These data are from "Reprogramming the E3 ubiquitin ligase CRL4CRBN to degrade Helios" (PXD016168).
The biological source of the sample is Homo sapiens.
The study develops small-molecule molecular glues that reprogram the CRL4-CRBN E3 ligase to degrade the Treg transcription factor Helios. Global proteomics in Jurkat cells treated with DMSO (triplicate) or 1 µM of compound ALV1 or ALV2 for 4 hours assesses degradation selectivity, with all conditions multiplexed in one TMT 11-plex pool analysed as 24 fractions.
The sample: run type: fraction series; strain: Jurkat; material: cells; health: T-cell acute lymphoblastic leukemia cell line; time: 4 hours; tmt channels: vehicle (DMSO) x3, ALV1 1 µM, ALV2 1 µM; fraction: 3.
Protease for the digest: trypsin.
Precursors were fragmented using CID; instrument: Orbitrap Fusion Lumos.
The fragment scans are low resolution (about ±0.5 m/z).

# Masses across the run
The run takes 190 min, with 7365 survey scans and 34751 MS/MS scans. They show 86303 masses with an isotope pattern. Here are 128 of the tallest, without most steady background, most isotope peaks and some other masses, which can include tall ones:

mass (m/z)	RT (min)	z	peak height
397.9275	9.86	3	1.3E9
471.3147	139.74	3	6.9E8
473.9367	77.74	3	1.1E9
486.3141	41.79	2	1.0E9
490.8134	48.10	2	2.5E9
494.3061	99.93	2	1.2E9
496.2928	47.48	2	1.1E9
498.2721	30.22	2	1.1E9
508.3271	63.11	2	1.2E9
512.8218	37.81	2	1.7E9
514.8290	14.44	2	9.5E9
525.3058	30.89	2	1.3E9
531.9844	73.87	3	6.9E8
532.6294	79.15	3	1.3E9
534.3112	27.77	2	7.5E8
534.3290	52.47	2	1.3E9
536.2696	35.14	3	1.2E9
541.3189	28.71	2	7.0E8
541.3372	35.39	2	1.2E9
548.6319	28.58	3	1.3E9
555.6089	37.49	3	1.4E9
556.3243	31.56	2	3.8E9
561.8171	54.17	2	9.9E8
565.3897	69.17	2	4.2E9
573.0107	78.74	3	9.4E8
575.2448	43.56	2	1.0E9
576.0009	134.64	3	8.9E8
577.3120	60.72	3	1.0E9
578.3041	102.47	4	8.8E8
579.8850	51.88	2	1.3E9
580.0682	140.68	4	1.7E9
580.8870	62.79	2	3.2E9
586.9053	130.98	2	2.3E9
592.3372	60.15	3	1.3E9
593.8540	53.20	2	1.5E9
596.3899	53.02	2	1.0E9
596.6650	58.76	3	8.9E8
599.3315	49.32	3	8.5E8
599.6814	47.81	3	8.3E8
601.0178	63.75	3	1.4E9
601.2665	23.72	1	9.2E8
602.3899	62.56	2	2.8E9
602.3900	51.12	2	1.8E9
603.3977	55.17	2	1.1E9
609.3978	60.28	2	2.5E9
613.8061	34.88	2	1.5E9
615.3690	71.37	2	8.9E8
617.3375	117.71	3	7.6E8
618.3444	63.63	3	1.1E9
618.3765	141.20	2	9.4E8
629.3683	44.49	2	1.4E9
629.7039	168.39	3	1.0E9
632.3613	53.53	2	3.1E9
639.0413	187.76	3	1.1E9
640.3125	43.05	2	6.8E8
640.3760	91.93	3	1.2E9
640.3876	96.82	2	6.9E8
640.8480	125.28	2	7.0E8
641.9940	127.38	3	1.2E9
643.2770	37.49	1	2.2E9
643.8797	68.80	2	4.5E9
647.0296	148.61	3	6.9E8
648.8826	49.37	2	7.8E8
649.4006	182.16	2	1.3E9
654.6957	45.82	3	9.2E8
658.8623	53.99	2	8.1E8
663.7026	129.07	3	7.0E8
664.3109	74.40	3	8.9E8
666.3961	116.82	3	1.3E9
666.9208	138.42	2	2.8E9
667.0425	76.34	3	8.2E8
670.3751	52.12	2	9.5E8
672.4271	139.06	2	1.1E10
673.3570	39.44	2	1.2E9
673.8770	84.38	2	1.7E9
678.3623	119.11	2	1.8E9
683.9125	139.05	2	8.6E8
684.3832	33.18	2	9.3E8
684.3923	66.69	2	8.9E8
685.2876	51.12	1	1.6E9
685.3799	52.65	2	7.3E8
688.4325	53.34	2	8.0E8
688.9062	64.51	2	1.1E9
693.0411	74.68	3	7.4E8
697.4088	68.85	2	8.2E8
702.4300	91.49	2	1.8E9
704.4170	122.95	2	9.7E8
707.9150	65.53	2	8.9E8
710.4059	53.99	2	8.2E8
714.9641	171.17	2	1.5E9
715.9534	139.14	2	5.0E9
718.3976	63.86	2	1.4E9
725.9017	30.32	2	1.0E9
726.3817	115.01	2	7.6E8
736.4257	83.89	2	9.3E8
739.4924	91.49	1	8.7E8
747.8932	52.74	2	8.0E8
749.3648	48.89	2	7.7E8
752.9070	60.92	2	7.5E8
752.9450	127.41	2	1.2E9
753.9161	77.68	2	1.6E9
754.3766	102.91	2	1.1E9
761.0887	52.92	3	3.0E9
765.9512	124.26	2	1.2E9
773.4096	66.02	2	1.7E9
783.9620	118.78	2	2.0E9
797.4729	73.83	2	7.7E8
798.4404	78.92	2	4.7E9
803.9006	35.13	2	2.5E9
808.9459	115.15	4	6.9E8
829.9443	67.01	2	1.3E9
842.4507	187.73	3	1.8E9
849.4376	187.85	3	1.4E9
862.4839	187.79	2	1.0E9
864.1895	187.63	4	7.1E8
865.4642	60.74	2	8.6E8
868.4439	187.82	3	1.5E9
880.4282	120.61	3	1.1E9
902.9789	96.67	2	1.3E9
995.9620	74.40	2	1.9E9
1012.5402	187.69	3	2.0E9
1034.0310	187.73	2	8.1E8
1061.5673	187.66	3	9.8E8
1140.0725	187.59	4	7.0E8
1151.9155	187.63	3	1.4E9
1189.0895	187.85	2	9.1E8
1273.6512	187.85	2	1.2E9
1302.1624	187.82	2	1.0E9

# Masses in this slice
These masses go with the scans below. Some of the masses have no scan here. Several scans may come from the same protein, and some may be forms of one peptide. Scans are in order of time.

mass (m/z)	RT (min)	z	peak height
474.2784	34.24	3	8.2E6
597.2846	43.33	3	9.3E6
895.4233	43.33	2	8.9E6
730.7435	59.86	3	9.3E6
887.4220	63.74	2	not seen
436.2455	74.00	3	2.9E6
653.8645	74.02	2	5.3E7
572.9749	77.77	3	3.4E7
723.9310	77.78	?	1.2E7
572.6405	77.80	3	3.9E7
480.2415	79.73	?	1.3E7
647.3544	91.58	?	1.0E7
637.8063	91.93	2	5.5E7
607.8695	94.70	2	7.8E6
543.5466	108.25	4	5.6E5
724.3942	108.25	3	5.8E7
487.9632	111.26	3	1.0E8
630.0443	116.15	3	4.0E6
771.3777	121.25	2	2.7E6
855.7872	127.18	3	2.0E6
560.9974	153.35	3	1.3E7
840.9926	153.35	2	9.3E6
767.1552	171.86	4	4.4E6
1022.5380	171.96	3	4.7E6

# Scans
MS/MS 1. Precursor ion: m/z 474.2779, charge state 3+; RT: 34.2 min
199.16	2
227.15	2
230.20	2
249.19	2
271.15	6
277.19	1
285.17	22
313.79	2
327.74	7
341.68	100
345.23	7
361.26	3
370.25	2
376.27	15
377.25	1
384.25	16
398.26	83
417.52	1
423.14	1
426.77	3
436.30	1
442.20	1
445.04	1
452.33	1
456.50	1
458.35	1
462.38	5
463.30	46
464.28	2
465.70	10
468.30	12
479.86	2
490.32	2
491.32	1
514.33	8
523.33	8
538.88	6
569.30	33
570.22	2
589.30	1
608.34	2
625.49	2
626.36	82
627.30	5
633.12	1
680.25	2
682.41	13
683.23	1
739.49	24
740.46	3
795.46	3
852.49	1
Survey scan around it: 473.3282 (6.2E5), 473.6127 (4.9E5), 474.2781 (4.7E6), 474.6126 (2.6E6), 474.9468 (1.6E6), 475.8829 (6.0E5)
ID: [TMT6plex]-DSHLLYSK[TMT6plex]
Posterior probability: 99%
From: Integrator complex subunit 15 (INTS15, Q96N11)
Ions assigned: y1 at 376.27 | y2 at 463.30 | y3 at 626.36 | y3²⁺ at 313.79 | y4 at 739.49 | y5²⁺ at 426.77 | y7²⁺ at 538.88 | b1 at 345.23 | b3 at 569.30 | b3²⁺ at 285.17 | b4 at 682.41 | b4²⁺ at 341.68 | b5 at 795.46 | b5²⁺ at 398.26 | b7²⁺ at 523.33 | y4-H2O²⁺ at 361.26 | b7-H2O²⁺ at 514.33 | precursor-H2O³⁺ at 468.30 | y1+i at 377.25 | y2+i at 464.28 | b3+i at 570.22 | y3+i at 627.30 | b4+i at 683.23 | y4+i at 740.46

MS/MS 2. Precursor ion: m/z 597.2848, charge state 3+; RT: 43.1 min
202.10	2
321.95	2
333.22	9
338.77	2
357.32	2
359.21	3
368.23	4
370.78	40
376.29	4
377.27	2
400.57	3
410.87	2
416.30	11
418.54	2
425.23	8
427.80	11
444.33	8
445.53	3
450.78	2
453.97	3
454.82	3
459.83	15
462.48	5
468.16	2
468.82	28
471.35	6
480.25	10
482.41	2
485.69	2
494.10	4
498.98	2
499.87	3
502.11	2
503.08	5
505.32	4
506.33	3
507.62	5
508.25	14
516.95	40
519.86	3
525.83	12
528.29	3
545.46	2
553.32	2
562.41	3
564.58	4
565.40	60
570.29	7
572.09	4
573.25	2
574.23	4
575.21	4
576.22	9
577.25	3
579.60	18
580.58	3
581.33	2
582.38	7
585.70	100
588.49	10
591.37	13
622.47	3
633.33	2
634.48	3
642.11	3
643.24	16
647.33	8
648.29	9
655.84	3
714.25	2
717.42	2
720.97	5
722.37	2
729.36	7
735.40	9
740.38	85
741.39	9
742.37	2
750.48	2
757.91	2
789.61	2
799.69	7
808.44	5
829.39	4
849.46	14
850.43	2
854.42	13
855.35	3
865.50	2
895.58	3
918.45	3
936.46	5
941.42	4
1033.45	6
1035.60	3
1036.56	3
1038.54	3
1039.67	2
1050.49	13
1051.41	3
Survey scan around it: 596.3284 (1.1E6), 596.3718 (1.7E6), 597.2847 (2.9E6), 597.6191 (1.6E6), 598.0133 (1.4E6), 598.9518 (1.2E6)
ID: [TMT6plex]-DVFGSNSNPYM[Oxidation]GTR
Posterior probability: 99%
From: Midasin (MDN1, Q9NU22)
Ions assigned: y3 at 333.22 | y4 at 480.25 | y5 at 643.24 | y6 at 740.38 | y6²⁺ at 370.78 | y7 at 854.42 | y7²⁺ at 427.80 | y8 at 941.42 | y8²⁺ at 471.35 | y9²⁺ at 528.29 | b2 at 444.33 | b3 at 591.37 | b4 at 648.29 | b5 at 735.40 | b6 at 849.46 | b6²⁺ at 425.23 | b7 at 936.46 | b7²⁺ at 468.82 | b8 at 1050.49 | b8²⁺ at 525.83 | b5-H2O at 717.42 | b7-H2O²⁺ at 459.83 | b8-H2O²⁺ at 516.95 | b9-H2O²⁺ at 565.40 | a2 at 416.30 | y6+i at 741.39 | b6+i at 850.43 | y7+i at 855.35 | b8+i at 1051.41

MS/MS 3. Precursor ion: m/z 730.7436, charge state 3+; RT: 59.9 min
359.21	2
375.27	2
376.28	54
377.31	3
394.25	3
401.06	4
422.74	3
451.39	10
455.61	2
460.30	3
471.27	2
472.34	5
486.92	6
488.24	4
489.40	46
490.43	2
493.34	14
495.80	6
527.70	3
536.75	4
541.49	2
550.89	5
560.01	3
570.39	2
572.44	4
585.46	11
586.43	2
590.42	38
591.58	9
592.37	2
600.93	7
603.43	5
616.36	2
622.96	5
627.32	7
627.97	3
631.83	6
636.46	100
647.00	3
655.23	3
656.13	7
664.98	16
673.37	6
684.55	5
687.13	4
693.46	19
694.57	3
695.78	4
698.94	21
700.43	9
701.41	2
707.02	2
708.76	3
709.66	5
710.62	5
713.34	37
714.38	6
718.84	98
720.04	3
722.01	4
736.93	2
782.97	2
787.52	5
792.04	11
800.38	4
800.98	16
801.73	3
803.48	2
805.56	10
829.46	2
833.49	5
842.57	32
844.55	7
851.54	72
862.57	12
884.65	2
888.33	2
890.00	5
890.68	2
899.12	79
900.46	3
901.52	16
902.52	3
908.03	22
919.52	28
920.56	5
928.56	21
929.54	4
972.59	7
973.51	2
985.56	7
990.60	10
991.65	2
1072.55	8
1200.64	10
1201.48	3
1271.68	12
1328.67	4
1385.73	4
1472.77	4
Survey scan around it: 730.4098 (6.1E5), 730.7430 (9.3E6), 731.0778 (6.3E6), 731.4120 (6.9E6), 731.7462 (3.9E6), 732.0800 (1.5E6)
ID: [TMT6plex]-ELLQSQGSQAGGSQTLK[TMT6plex]
Posterior probability: 99%
From: Septin-6 (SEPTIN6, Q14141)
Ions assigned: y1 at 376.28 | y2 at 489.40 | y3 at 590.42 | y5 at 805.56 | y6 at 862.57 | y7 at 919.52 | y7²⁺ at 460.30 | y8 at 990.60 | y8²⁺ at 495.80 | y9²⁺ at 560.01 | y10²⁺ at 603.43 | y11²⁺ at 631.83 | b1 at 359.21 | b3 at 585.46 | b4 at 713.34 | b6 at 928.56 | b7 at 985.56 | b7²⁺ at 493.34 | b8 at 1072.55 | b9 at 1200.64 | b9²⁺ at 600.93 | b10 at 1271.68 | b10²⁺ at 636.46 | b11 at 1328.67 | b11²⁺ at 664.98 | b12 at 1385.73 | b12²⁺ at 693.46 | b13 at 1472.77 | b13²⁺ at 736.93 | b14²⁺ at 800.98 | b15²⁺ at 851.54 | y3-H2O at 572.44 | y4-H2O at 700.43 | y5-H2O at 787.52 | y6-H2O at 844.55 | y7-H2O at 901.52 | y8-H2O at 972.59 | b14-H2O²⁺ at 792.04 | b15-H2O²⁺ at 842.57 | b16-H2O²⁺ at 899.12 | y1+i at 377.31 | y2+i at 490.43 | b3+i at 586.43 | y3+i at 591.58 | y4-H2O+i at 701.41 | b4+i at 714.38 | y7+i at 920.56 | b6+i at 929.54 | y8-H2O+i at 973.51 | y8+i at 991.65 | b9+i at 1201.48

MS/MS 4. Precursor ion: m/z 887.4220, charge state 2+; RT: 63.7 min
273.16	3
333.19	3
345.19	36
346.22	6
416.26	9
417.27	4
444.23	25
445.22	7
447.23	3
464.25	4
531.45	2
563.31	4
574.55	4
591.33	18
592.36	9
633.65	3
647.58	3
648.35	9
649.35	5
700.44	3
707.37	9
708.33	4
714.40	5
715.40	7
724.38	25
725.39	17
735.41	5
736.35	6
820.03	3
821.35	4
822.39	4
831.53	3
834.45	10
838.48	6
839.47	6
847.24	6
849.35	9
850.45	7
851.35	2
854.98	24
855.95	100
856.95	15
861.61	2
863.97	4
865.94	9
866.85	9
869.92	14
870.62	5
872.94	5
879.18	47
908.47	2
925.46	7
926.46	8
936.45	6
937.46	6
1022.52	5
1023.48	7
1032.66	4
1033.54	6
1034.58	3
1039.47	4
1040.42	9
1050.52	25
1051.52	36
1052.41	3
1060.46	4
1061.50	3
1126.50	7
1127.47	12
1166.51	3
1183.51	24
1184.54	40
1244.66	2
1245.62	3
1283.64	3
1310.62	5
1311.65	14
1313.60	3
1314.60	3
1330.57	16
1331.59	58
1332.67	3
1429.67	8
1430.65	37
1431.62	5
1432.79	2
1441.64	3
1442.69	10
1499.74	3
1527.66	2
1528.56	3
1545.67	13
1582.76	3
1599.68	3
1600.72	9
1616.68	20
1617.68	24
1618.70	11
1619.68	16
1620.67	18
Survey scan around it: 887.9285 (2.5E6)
Compared with scan 2, the neutral mass is about 16.00 Da lighter. The peaks in common include scan 2's b2, b3, b4, b5, b6, b7, b8 and y3. Moved by the same mass: scan 2's y4 to 464.25, y6 to 724.38, y7 to 838.48, y8 to 925.46.
ID: [TMT6plex]-DVFGSNSNPYMGTR
Posterior probability: 99%
From: Midasin (MDN1, Q9NU22)
Ions assigned: y3 at 333.19 | y4 at 464.25 | y6 at 724.38 | y7 at 838.48 | y8 at 925.46 | y9 at 1039.47 | y10 at 1126.50 | y11 at 1183.51 | y12 at 1330.57 | y13 at 1429.67 | y13²⁺ at 715.40 | b1 at 345.19 | b2 at 444.23 | b3 at 591.33 | b4 at 648.35 | b5 at 735.41 | b6 at 849.35 | b7 at 936.45 | b8 at 1050.52 | b10 at 1310.62 | b11 at 1441.64 | b13 at 1599.68 | y4-NH3 at 447.23 | y11-NH3 at 1166.51 | y12-NH3 at 1313.60 | b6-H2O at 831.53 | b8-NH3 at 1033.54 | b13-NH3 at 1582.76 | a2 at 416.26 | a3 at 563.31 | a5 at 707.37 | b2+i at 445.22 | b8-NH3+i at 1034.58 | y12-NH3+i at 1314.60

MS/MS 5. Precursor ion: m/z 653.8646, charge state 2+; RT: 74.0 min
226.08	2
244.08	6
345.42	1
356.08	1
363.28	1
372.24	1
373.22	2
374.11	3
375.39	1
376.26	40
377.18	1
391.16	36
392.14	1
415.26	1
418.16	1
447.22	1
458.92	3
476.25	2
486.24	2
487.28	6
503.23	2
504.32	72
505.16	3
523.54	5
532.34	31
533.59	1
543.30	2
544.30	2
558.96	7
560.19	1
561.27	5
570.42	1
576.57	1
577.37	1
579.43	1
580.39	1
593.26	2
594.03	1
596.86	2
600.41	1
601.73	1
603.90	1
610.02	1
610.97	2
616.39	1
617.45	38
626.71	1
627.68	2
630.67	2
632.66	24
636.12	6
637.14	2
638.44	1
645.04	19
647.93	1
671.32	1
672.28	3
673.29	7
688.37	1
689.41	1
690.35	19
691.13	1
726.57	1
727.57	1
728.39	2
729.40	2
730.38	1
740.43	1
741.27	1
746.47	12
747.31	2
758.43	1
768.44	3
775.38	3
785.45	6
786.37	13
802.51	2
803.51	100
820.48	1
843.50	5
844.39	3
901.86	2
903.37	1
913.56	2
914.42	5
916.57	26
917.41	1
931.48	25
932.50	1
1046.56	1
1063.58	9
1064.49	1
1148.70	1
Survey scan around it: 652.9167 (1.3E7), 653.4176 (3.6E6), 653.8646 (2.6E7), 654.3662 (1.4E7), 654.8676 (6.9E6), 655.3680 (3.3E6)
ID: NEFLGELQK[TMT6plex]
Posterior probability: 99%
From: Septin-6 (SEPTIN6, Q14141) (or a close relative)
Ions assigned: y1 at 376.26 | y2 at 504.32 | y3 at 617.45 | y4 at 746.47 | y5 at 803.51 | y6 at 916.57 | y6²⁺ at 458.92 | y7 at 1063.58 | y7²⁺ at 532.34 | y8²⁺ at 596.86 | b2 at 244.08 | b3 at 391.16 | b5 at 561.27 | b6 at 690.35 | b8 at 931.48 | y4-H2O at 728.39 | b3-H2O at 373.22 | b3-NH3 at 374.11 | b5-NH3 at 544.30 | b6-H2O at 672.28 | b6-NH3 at 673.29 | b7-NH3 at 786.37 | b8-NH3 at 914.42 | a4 at 476.25 | a7 at 775.38 | precursor-H2O²⁺ at 645.04 | y1+i at 377.18 | b3+i at 392.14 | y2+i at 505.16 | y4+i at 747.31 | y6+i at 917.41 | b8+i at 932.50 | y7+i at 1064.49

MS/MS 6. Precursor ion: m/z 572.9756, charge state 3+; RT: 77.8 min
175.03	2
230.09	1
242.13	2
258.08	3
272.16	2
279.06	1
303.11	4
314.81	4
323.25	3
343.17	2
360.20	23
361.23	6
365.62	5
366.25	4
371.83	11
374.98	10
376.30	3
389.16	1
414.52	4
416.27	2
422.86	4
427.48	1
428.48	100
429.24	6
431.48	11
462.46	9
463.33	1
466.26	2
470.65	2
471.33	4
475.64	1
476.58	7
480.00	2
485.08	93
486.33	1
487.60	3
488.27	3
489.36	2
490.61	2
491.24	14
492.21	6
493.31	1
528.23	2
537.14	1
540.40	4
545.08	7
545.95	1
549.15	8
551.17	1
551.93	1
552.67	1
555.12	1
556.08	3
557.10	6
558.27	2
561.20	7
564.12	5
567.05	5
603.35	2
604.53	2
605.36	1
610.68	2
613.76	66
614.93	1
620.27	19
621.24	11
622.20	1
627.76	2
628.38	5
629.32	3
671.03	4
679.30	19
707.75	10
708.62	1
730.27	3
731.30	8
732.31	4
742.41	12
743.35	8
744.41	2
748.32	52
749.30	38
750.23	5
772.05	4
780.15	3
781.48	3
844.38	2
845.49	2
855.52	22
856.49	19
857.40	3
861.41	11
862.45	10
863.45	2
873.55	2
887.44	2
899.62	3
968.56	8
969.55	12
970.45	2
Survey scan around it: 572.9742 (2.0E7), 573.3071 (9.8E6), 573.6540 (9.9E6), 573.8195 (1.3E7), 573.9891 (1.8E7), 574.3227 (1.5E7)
ID: [TMT6plex]-QQAANLIQEMGQR picked at isotope +1
Posterior probability: 95%
From: Cyclin-T2 (CCNT2, O60583)
Ions assigned: y1 at 175.03 | y2 at 303.11 | y3 at 360.20 | y4 at 491.24 | y5 at 620.27 | y6 at 748.32 | y6²⁺ at 374.98 | y7 at 861.41 | y7²⁺ at 431.48 | b4 at 628.38 | b5 at 742.41 | b5²⁺ at 371.83 | b6 at 855.52 | b6²⁺ at 428.48 | b7 at 968.56 | b7²⁺ at 485.08 | b8²⁺ at 549.15 | b9²⁺ at 613.76 | b11²⁺ at 707.75 | y3+i at 361.23 | y4+i at 492.21

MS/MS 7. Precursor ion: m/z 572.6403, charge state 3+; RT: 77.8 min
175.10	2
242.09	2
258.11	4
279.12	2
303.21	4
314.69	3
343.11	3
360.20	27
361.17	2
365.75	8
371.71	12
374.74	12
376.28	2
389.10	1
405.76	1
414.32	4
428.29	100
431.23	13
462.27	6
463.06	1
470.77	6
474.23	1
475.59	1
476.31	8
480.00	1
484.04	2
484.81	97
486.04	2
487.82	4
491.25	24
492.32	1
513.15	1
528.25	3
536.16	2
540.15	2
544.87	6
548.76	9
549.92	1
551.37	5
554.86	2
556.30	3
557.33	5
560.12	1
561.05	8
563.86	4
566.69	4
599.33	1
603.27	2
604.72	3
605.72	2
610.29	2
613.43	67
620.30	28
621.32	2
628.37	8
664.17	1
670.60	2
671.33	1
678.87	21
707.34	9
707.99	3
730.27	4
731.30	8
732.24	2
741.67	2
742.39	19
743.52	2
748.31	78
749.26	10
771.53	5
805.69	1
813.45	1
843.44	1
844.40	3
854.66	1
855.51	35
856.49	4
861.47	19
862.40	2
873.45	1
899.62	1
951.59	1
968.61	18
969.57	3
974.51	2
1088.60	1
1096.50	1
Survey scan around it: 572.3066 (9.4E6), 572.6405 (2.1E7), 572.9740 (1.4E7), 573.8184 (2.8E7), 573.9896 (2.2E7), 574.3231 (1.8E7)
ID: [TMT6plex]-QQAANLIQEMGQR
Posterior probability: 99%
From: Cyclin-T2 (CCNT2, O60583)
Ions assigned: y2 at 303.21 | y3 at 360.20 | y4 at 491.25 | y5 at 620.30 | y6 at 748.31 | y6²⁺ at 374.74 | y7 at 861.47 | y7²⁺ at 431.23 | y8 at 974.51 | y8²⁺ at 487.82 | y9 at 1088.60 | y9²⁺ at 544.87 | b3 at 557.33 | b4 at 628.37 | b5 at 742.39 | b5²⁺ at 371.71 | b6 at 855.51 | b6²⁺ at 428.29 | b7 at 968.61 | b7²⁺ at 484.81 | b8²⁺ at 548.76 | b9²⁺ at 613.43 | b10²⁺ at 678.87 | b11²⁺ at 707.34 | b12²⁺ at 771.53 | y5-NH3 at 603.27 | y6-NH3 at 731.30 | y6-H2O²⁺ at 365.75 | y7-NH3 at 844.40 | y3+i at 361.17 | y4+i at 492.32 | y5+i at 621.32 | y6-NH3+i at 732.24 | b5+i at 743.52 | y6+i at 749.26 | b6+i at 856.49 | y7+i at 862.40 | b7+i at 969.57

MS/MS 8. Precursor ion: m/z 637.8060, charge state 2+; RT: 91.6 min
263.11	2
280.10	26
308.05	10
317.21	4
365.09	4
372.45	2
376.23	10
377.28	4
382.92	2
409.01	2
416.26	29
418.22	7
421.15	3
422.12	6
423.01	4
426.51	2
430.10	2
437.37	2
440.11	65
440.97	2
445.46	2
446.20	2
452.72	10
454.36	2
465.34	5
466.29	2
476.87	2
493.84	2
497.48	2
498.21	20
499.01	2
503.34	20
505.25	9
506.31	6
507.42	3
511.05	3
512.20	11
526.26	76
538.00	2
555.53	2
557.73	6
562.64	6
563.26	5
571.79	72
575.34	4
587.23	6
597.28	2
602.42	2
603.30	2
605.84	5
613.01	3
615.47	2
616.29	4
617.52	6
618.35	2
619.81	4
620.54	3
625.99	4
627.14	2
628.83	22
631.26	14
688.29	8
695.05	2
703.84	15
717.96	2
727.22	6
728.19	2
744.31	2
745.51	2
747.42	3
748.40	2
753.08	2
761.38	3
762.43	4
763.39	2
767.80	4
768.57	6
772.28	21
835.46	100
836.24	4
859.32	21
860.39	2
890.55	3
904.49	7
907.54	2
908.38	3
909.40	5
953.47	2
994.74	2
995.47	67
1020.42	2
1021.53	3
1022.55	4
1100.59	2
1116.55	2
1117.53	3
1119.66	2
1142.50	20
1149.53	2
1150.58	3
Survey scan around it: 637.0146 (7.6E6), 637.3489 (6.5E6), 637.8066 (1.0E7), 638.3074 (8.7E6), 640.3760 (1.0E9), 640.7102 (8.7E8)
ID: [TMT6plex]-SVSQGFC[Carbamidomethyl]FN
Posterior probability: 99%
From: Septin-6 (SEPTIN6, Q14141)
Ions assigned: y2 at 280.10 | y3 at 440.11 | y4 at 587.23 | y6 at 772.28 | y7 at 859.32 | b1 at 317.21 | b2 at 416.26 | b3 at 503.34 | b4 at 631.26 | b5 at 688.29 | b6 at 835.46 | b7 at 995.47 | b8 at 1142.50 | y2-NH3 at 263.11 | y3-H2O at 422.12 | a4 at 603.30 | precursor-H2O²⁺ at 628.83 | y3+i at 440.97 | y7+i at 860.39

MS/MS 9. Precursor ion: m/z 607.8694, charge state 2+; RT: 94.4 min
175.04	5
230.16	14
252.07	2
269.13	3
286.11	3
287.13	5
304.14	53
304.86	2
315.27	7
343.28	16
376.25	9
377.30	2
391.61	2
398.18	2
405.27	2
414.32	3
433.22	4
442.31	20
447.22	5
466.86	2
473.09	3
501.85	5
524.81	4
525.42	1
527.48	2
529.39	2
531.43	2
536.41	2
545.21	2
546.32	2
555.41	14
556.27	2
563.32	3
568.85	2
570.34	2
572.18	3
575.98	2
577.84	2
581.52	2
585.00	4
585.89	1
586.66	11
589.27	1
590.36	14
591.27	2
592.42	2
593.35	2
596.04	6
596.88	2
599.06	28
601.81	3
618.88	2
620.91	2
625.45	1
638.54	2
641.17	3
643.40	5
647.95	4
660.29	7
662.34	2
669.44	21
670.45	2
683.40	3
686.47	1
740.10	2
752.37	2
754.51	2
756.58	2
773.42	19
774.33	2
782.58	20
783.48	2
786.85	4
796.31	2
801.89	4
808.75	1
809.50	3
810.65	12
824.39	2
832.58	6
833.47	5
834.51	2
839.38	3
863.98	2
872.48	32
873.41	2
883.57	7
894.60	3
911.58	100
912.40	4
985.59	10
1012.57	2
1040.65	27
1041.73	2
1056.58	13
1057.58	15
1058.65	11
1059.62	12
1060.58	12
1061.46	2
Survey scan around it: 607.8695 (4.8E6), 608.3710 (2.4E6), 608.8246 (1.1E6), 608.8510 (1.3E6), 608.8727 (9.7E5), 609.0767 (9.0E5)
ID: [TMT6plex]-LVINLEER
Posterior probability: 99%
From: Polycomb group RING finger protein 6 (PCGF6, Q9BYE7)
Ions assigned: y1 at 175.04 | y2 at 304.14 | y3 at 433.22 | y4 at 546.32 | y5 at 660.29 | y6 at 773.42 | y7 at 872.48 | b1 at 343.28 | b2 at 442.31 | b3 at 555.41 | b4 at 669.44 | b5 at 782.58 | b6 at 911.58 | b7 at 1040.65 | y2-H2O at 286.11 | y2-NH3 at 287.13 | y5-NH3 at 643.40 | b6-NH3 at 894.60 | a1 at 315.27 | a2 at 414.32 | a5 at 754.51 | a6 at 883.57 | precursor-H2O²⁺ at 599.06 | b3+i at 556.27 | b4+i at 670.45 | y6+i at 774.33 | b5+i at 783.48 | y7+i at 873.41 | b6+i at 912.40 | b7+i at 1041.73

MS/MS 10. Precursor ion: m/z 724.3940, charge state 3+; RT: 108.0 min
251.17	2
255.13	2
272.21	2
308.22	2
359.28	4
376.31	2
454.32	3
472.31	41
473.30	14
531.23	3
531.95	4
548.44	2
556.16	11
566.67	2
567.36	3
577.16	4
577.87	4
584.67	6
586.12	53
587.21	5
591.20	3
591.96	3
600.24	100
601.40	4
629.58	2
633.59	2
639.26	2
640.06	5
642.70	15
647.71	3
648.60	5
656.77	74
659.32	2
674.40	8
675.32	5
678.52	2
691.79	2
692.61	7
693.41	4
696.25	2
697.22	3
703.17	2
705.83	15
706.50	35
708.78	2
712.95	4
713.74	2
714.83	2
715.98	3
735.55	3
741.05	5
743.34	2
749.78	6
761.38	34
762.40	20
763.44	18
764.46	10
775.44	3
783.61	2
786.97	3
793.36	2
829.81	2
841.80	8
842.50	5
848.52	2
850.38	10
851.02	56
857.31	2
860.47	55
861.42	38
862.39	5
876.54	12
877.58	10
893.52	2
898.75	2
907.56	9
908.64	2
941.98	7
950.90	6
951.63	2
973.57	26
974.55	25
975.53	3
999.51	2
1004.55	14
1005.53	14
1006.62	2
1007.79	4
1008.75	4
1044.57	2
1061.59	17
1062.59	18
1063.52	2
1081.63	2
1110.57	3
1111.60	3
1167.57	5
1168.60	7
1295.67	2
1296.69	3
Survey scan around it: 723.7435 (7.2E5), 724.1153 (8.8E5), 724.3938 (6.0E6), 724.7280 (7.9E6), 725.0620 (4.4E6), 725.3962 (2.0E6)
ID: [TMT6plex]-ELQYLQGHLVSSDLSPR
Posterior probability: 99%
From: Midasin (MDN1, Q9NU22)
Ions assigned: y2 at 272.21 | y6 at 674.40 | y7 at 761.38 | y8 at 860.47 | y9 at 973.57 | y10 at 1110.57 | y10²⁺ at 556.16 | y11 at 1167.57 | y12 at 1295.67 | y12²⁺ at 648.60 | b5 at 876.54 | b6 at 1004.55 | b7 at 1061.59 | b9²⁺ at 656.77 | b10²⁺ at 705.83 | y2-NH3 at 255.13 | y4 or b2 at 472.31 | b8²⁺ or b3 at 600.24 | y15²⁺ or b13²⁺ at 850.38 | y6+i at 675.32 | y7+i at 762.40 | y8+i at 861.42

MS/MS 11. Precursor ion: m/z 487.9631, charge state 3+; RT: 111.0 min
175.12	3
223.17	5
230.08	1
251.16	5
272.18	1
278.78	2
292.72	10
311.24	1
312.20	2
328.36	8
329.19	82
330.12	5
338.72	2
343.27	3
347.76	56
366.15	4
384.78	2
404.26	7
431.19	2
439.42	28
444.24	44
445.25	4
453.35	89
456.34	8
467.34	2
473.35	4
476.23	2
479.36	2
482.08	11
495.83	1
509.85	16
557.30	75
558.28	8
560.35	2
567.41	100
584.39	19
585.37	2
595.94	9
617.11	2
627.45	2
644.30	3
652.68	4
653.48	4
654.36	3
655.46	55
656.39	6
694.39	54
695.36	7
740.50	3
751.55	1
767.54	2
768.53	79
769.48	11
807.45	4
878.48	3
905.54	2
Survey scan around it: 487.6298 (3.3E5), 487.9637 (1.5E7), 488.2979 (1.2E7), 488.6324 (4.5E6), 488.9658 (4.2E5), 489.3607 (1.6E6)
ID: [TMT6plex]-LLQALHIDGPR
Posterior probability: 99%
From: Midasin (MDN1, Q9NU22)
Ions assigned: y1 at 175.12 | y3 at 329.19 | y4 at 444.24 | y5 at 557.30 | y6 at 694.39 | y6²⁺ at 347.76 | y7 at 807.45 | y7²⁺ at 404.26 | y8 at 878.48 | b1 at 343.27 | b2 at 456.34 | b3 at 584.39 | b3²⁺ at 292.72 | b4 at 655.46 | b4²⁺ at 328.36 | b5 at 768.53 | b6 at 905.54 | b6²⁺ at 453.35 | b7²⁺ at 509.85 | b8²⁺ at 567.41 | b9²⁺ at 595.94 | b10²⁺ at 644.30 | precursor-H2O³⁺ at 482.08 | y4+i at 445.25 | y5+i at 558.28 | b3+i at 585.37 | b4+i at 656.39 | y6+i at 695.36 | b5+i at 769.48

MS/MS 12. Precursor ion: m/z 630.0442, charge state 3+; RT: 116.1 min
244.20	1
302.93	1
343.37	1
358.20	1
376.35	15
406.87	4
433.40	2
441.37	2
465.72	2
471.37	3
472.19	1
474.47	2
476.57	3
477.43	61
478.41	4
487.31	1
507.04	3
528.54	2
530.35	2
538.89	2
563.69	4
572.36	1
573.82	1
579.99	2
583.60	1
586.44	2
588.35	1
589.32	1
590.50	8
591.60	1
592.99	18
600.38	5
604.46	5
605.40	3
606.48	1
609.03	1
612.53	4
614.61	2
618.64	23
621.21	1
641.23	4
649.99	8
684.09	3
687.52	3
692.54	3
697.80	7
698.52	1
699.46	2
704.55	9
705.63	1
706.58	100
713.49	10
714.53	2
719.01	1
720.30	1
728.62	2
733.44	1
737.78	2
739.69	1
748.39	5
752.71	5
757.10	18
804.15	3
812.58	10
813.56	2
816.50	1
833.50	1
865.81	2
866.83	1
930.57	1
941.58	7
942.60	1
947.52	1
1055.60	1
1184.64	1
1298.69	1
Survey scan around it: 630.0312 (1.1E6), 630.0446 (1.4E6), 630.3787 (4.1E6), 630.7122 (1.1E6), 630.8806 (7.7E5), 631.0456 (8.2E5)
ID: [TMT6plex]-LTGVIVENENITK[TMT6plex]
Posterior probability: 99%
From: Biorientation of chromosomes in cell division protein 1-like 1 (BOD1L1, Q8NFC6)
Ions assigned: y1 at 376.35 | y2 at 477.43 | y3 at 590.50 | y4 at 704.55 | y7²⁺ at 538.89 | b4 at 600.38 | b5 at 713.49 | b6 at 812.58 | b6²⁺ at 406.87 | b7 at 941.58 | b7²⁺ at 471.37 | b9²⁺ at 592.99 | b10²⁺ at 649.99 | b11²⁺ at 706.58 | b12²⁺ at 757.10 | y4-NH3 at 687.52 | y2+i at 478.41 | y3+i at 591.60 | y4+i at 705.63 | b5+i at 714.53 | b6+i at 813.56 | b7+i at 942.60

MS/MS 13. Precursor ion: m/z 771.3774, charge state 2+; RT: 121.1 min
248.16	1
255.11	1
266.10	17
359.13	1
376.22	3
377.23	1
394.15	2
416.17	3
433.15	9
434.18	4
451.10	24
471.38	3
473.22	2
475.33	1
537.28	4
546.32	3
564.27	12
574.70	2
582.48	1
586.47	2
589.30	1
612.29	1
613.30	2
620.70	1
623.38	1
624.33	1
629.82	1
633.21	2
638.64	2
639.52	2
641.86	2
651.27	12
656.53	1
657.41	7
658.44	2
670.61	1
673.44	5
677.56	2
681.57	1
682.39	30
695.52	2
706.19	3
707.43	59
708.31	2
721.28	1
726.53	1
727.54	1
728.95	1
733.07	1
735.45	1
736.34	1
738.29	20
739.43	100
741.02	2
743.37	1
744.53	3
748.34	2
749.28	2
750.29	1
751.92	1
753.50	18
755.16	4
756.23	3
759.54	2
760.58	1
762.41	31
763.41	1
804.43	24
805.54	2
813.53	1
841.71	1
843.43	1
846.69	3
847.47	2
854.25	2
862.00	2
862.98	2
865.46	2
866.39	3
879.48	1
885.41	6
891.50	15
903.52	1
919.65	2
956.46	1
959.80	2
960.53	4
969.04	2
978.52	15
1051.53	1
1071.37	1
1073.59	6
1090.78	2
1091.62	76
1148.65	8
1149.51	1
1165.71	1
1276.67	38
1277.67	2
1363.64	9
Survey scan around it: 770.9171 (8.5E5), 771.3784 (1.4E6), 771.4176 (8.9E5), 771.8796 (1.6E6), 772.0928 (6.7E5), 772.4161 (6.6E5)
ID: [TMT6plex]-LQDAFSSIGQSC[Carbamidomethyl]
Posterior probability: 99%
From: Dynamin-2 (DNM2, P50570)
Ions assigned: y2 at 266.10 | y3 at 394.15 | y4 at 451.10 | y5 at 564.27 | y6 at 651.27 | y7 at 738.29 | y8 at 885.41 | b2 at 471.38 | b3 at 586.47 | b4 at 657.41 | b5 at 804.43 | b6 at 891.50 | b7 at 978.52 | b8 at 1091.62 | b9 at 1148.65 | b10 at 1276.67 | b11 at 1363.64 | y3-H2O at 376.22 | y4-H2O at 433.15 | y5-H2O at 546.32 | b4-H2O at 639.52 | b7-H2O at 960.53 | b8-H2O at 1073.59 | precursor-H2O²⁺ at 762.41 | b4+i at 658.44 | b5+i at 805.54 | b9+i at 1149.51 | b10+i at 1277.67

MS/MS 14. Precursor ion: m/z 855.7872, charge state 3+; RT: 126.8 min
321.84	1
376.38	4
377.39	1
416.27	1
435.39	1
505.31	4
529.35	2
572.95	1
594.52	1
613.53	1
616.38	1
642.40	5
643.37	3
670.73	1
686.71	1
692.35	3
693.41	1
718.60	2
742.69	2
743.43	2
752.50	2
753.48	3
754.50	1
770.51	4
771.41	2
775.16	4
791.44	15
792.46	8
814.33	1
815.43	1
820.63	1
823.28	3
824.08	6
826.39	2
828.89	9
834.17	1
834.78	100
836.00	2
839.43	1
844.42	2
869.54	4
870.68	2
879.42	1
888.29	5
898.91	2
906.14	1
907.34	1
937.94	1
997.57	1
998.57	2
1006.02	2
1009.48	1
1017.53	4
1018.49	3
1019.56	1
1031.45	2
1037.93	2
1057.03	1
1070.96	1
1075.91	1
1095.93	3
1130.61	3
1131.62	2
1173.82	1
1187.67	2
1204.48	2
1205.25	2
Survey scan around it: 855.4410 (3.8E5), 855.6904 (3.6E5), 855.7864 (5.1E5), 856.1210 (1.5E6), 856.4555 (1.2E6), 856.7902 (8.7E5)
ID: [TMT6plex]-GEIYVPELGM[Oxidation]SFQVQHEK[TMT6plex]
Posterior probability: 99%
From: Midasin (MDN1, Q9NU22)
Ions assigned: y1 at 376.38 | y2 at 505.31 | y3 at 642.40 | y4 at 770.51 | y5 at 869.54 | y11²⁺ at 775.16 | b4 at 692.35 | b5 at 791.44 | b7 at 1017.53 | b8 at 1130.61 | y4-NH3 at 753.48 | y1+i at 377.39 | b4+i at 693.41 | y4-NH3+i at 754.50 | y4+i at 771.41 | b5+i at 792.46 | y5+i at 870.68 | b7+i at 1018.49 | b8+i at 1131.62

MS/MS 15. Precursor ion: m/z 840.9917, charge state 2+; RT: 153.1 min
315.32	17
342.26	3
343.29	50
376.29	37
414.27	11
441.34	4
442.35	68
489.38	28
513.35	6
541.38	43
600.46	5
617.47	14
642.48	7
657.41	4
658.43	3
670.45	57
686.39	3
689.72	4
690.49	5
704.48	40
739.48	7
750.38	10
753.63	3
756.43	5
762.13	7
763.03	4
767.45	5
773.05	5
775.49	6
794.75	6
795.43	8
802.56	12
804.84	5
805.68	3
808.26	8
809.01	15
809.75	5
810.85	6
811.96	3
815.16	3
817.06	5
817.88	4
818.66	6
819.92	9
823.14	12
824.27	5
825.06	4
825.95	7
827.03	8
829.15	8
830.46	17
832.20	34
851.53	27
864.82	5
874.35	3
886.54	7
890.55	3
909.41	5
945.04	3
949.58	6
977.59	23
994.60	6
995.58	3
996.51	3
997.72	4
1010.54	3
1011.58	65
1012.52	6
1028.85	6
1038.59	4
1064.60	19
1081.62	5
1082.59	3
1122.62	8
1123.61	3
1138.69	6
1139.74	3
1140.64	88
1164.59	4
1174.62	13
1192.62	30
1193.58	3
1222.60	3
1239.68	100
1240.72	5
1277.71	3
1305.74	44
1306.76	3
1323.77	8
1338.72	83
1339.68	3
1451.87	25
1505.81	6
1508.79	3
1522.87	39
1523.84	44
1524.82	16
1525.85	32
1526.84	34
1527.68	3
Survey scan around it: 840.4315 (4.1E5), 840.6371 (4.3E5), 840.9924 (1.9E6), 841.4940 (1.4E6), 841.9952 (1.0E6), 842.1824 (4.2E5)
ID: [TMT6plex]-LVVEC[Carbamidomethyl]FSQLK[TMT6plex]
Posterior probability: 99%
From: Midasin (MDN1, Q9NU22)
Ions assigned: y1 at 376.29 | y2 at 489.38 | y3 at 617.47 | y4 at 704.48 | y5 at 851.53 | y6 at 1011.58 | y7 at 1140.64 | y8 at 1239.68 | y9 at 1338.72 | b1 at 343.29 | b2 at 442.35 | b3 at 541.38 | b4 at 670.45 | b5 at 830.46 | b6 at 977.59 | b7 at 1064.60 | b8 at 1192.62 | b9 at 1305.74 | y3-NH3 at 600.46 | y4-H2O at 686.39 | y6-NH3 at 994.60 | y7-H2O at 1122.62 | y8-NH3 at 1222.60 | b8-H2O at 1174.62 | a1 at 315.32 | a2 at 414.27 | a3 at 513.35 | a4 at 642.48 | a5 at 802.56 | a6 at 949.58 | a9 at 1277.71 | precursor-H2O²⁺ at 832.20 | y6-NH3+i at 995.58 | y6+i at 1012.52 | b8+i at 1193.58 | y8+i at 1240.72 | b9+i at 1306.76 | y9+i at 1339.68

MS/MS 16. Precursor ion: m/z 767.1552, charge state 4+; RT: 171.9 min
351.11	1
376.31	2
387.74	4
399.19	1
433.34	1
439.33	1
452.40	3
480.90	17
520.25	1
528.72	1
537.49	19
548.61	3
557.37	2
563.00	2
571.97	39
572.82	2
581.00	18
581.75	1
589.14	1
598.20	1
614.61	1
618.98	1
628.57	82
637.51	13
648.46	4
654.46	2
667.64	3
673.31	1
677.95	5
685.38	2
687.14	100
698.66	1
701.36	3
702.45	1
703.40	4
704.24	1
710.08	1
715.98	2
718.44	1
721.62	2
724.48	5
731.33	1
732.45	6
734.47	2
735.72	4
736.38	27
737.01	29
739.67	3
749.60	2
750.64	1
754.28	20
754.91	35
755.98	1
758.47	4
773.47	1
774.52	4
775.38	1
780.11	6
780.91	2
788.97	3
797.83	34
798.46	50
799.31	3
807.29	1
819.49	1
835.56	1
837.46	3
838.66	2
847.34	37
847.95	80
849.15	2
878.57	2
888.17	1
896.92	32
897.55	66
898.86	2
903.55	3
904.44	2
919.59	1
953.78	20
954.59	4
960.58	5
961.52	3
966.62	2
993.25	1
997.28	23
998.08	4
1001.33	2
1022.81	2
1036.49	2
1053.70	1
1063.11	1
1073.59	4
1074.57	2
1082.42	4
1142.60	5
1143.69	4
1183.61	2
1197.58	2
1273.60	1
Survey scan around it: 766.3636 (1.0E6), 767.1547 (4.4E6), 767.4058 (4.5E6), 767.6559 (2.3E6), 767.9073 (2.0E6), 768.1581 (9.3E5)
ID: [TMT6plex]-TATSLAEGLSLVVSPDSIHSVAPENEGR
Posterior probability: 90%
From: Transmembrane protein 43 (TMEM43, Q9BTV4)
Ions assigned: y6 at 701.36 | y12²⁺ at 648.46 | y15²⁺ at 797.83 | y16²⁺ at 847.34 | y17²⁺ at 896.92 | y18²⁺ at 953.78 | y19²⁺ at 997.28 | b5 at 703.40 | b6 at 774.52 | b7 at 903.55 | b8 at 960.58 | b8²⁺ at 480.90 | b9 at 1073.59 | b9²⁺ at 537.49 | b10²⁺ at 581.00 | b11²⁺ at 637.51 | b12²⁺ at 687.14 | b13²⁺ at 736.38 | b14²⁺ at 780.11 | b5-H2O at 685.38 | b10-H2O at 1142.60 | y14²⁺ or y7-H2O at 754.28 | y6+i at 702.45 | b5+i at 704.24 | b6+i at 775.38 | b7+i at 904.44 | b8+i at 961.52 | b9+i at 1074.57 | b10-H2O+i at 1143.69

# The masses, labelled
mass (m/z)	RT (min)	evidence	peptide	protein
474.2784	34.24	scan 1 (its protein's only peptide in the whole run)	[TMT6plex]-DSHLLYSK[TMT6plex]	INTS15 (rests on one peptide)
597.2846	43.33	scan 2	[TMT6plex]-DVFGSNSNPYM[Oxidation]GTR	MDN1
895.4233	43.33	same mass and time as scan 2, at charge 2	[TMT6plex]-DVFGSNSNPYM[Oxidation]GTR	MDN1
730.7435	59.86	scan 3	[TMT6plex]-ELLQSQGSQAGGSQTLK[TMT6plex]	SEPTIN6
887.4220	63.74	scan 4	[TMT6plex]-DVFGSNSNPYMGTR	MDN1
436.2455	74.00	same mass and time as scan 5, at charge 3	NEFLGELQK[TMT6plex]	SEPTIN6 (or a close relative)
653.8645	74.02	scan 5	NEFLGELQK[TMT6plex]	SEPTIN6 (or a close relative)
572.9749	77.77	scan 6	[TMT6plex]-QQAANLIQEMGQR picked at isotope +1	CCNT2
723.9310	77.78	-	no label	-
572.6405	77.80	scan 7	[TMT6plex]-QQAANLIQEMGQR	CCNT2
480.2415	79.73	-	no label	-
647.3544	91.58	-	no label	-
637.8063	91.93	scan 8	[TMT6plex]-SVSQGFC[Carbamidomethyl]FN	SEPTIN6
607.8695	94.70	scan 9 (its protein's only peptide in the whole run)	[TMT6plex]-LVINLEER	PCGF6 (rests on one peptide)
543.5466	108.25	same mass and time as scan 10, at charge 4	[TMT6plex]-ELQYLQGHLVSSDLSPR	MDN1
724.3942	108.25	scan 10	[TMT6plex]-ELQYLQGHLVSSDLSPR	MDN1
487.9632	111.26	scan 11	[TMT6plex]-LLQALHIDGPR	MDN1
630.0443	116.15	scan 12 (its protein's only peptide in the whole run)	[TMT6plex]-LTGVIVENENITK[TMT6plex]	BOD1L1 (rests on one peptide)
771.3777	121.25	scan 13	[TMT6plex]-LQDAFSSIGQSC[Carbamidomethyl]	DNM2
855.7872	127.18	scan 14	[TMT6plex]-GEIYVPELGM[Oxidation]SFQVQHEK[TMT6plex]	MDN1
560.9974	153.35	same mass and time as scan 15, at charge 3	[TMT6plex]-LVVEC[Carbamidomethyl]FSQLK[TMT6plex]	MDN1
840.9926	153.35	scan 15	[TMT6plex]-LVVEC[Carbamidomethyl]FSQLK[TMT6plex]	MDN1
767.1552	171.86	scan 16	[TMT6plex]-TATSLAEGLSLVVSPDSIHSVAPENEGR	TMEM43
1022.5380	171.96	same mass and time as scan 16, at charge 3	[TMT6plex]-TATSLAEGLSLVVSPDSIHSVAPENEGR	TMEM43

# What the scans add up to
- Scans 2, 4, 10, 11, 14 and 15: 5 peptides of Midasin (MDN1, Q9NU22). These scans cover residues 250-266, 1844-1861, 1996-2009, 2812-2821 and 3350-3360 of its 5596 residues.
- Scans 3, 5 and 8: 3 peptides of Septin-6 (SEPTIN6, Q14141). These scans cover residues 36-44, 329-337 and 404-420 of its 434 residues. 1 of the peptides could also come from a close relative.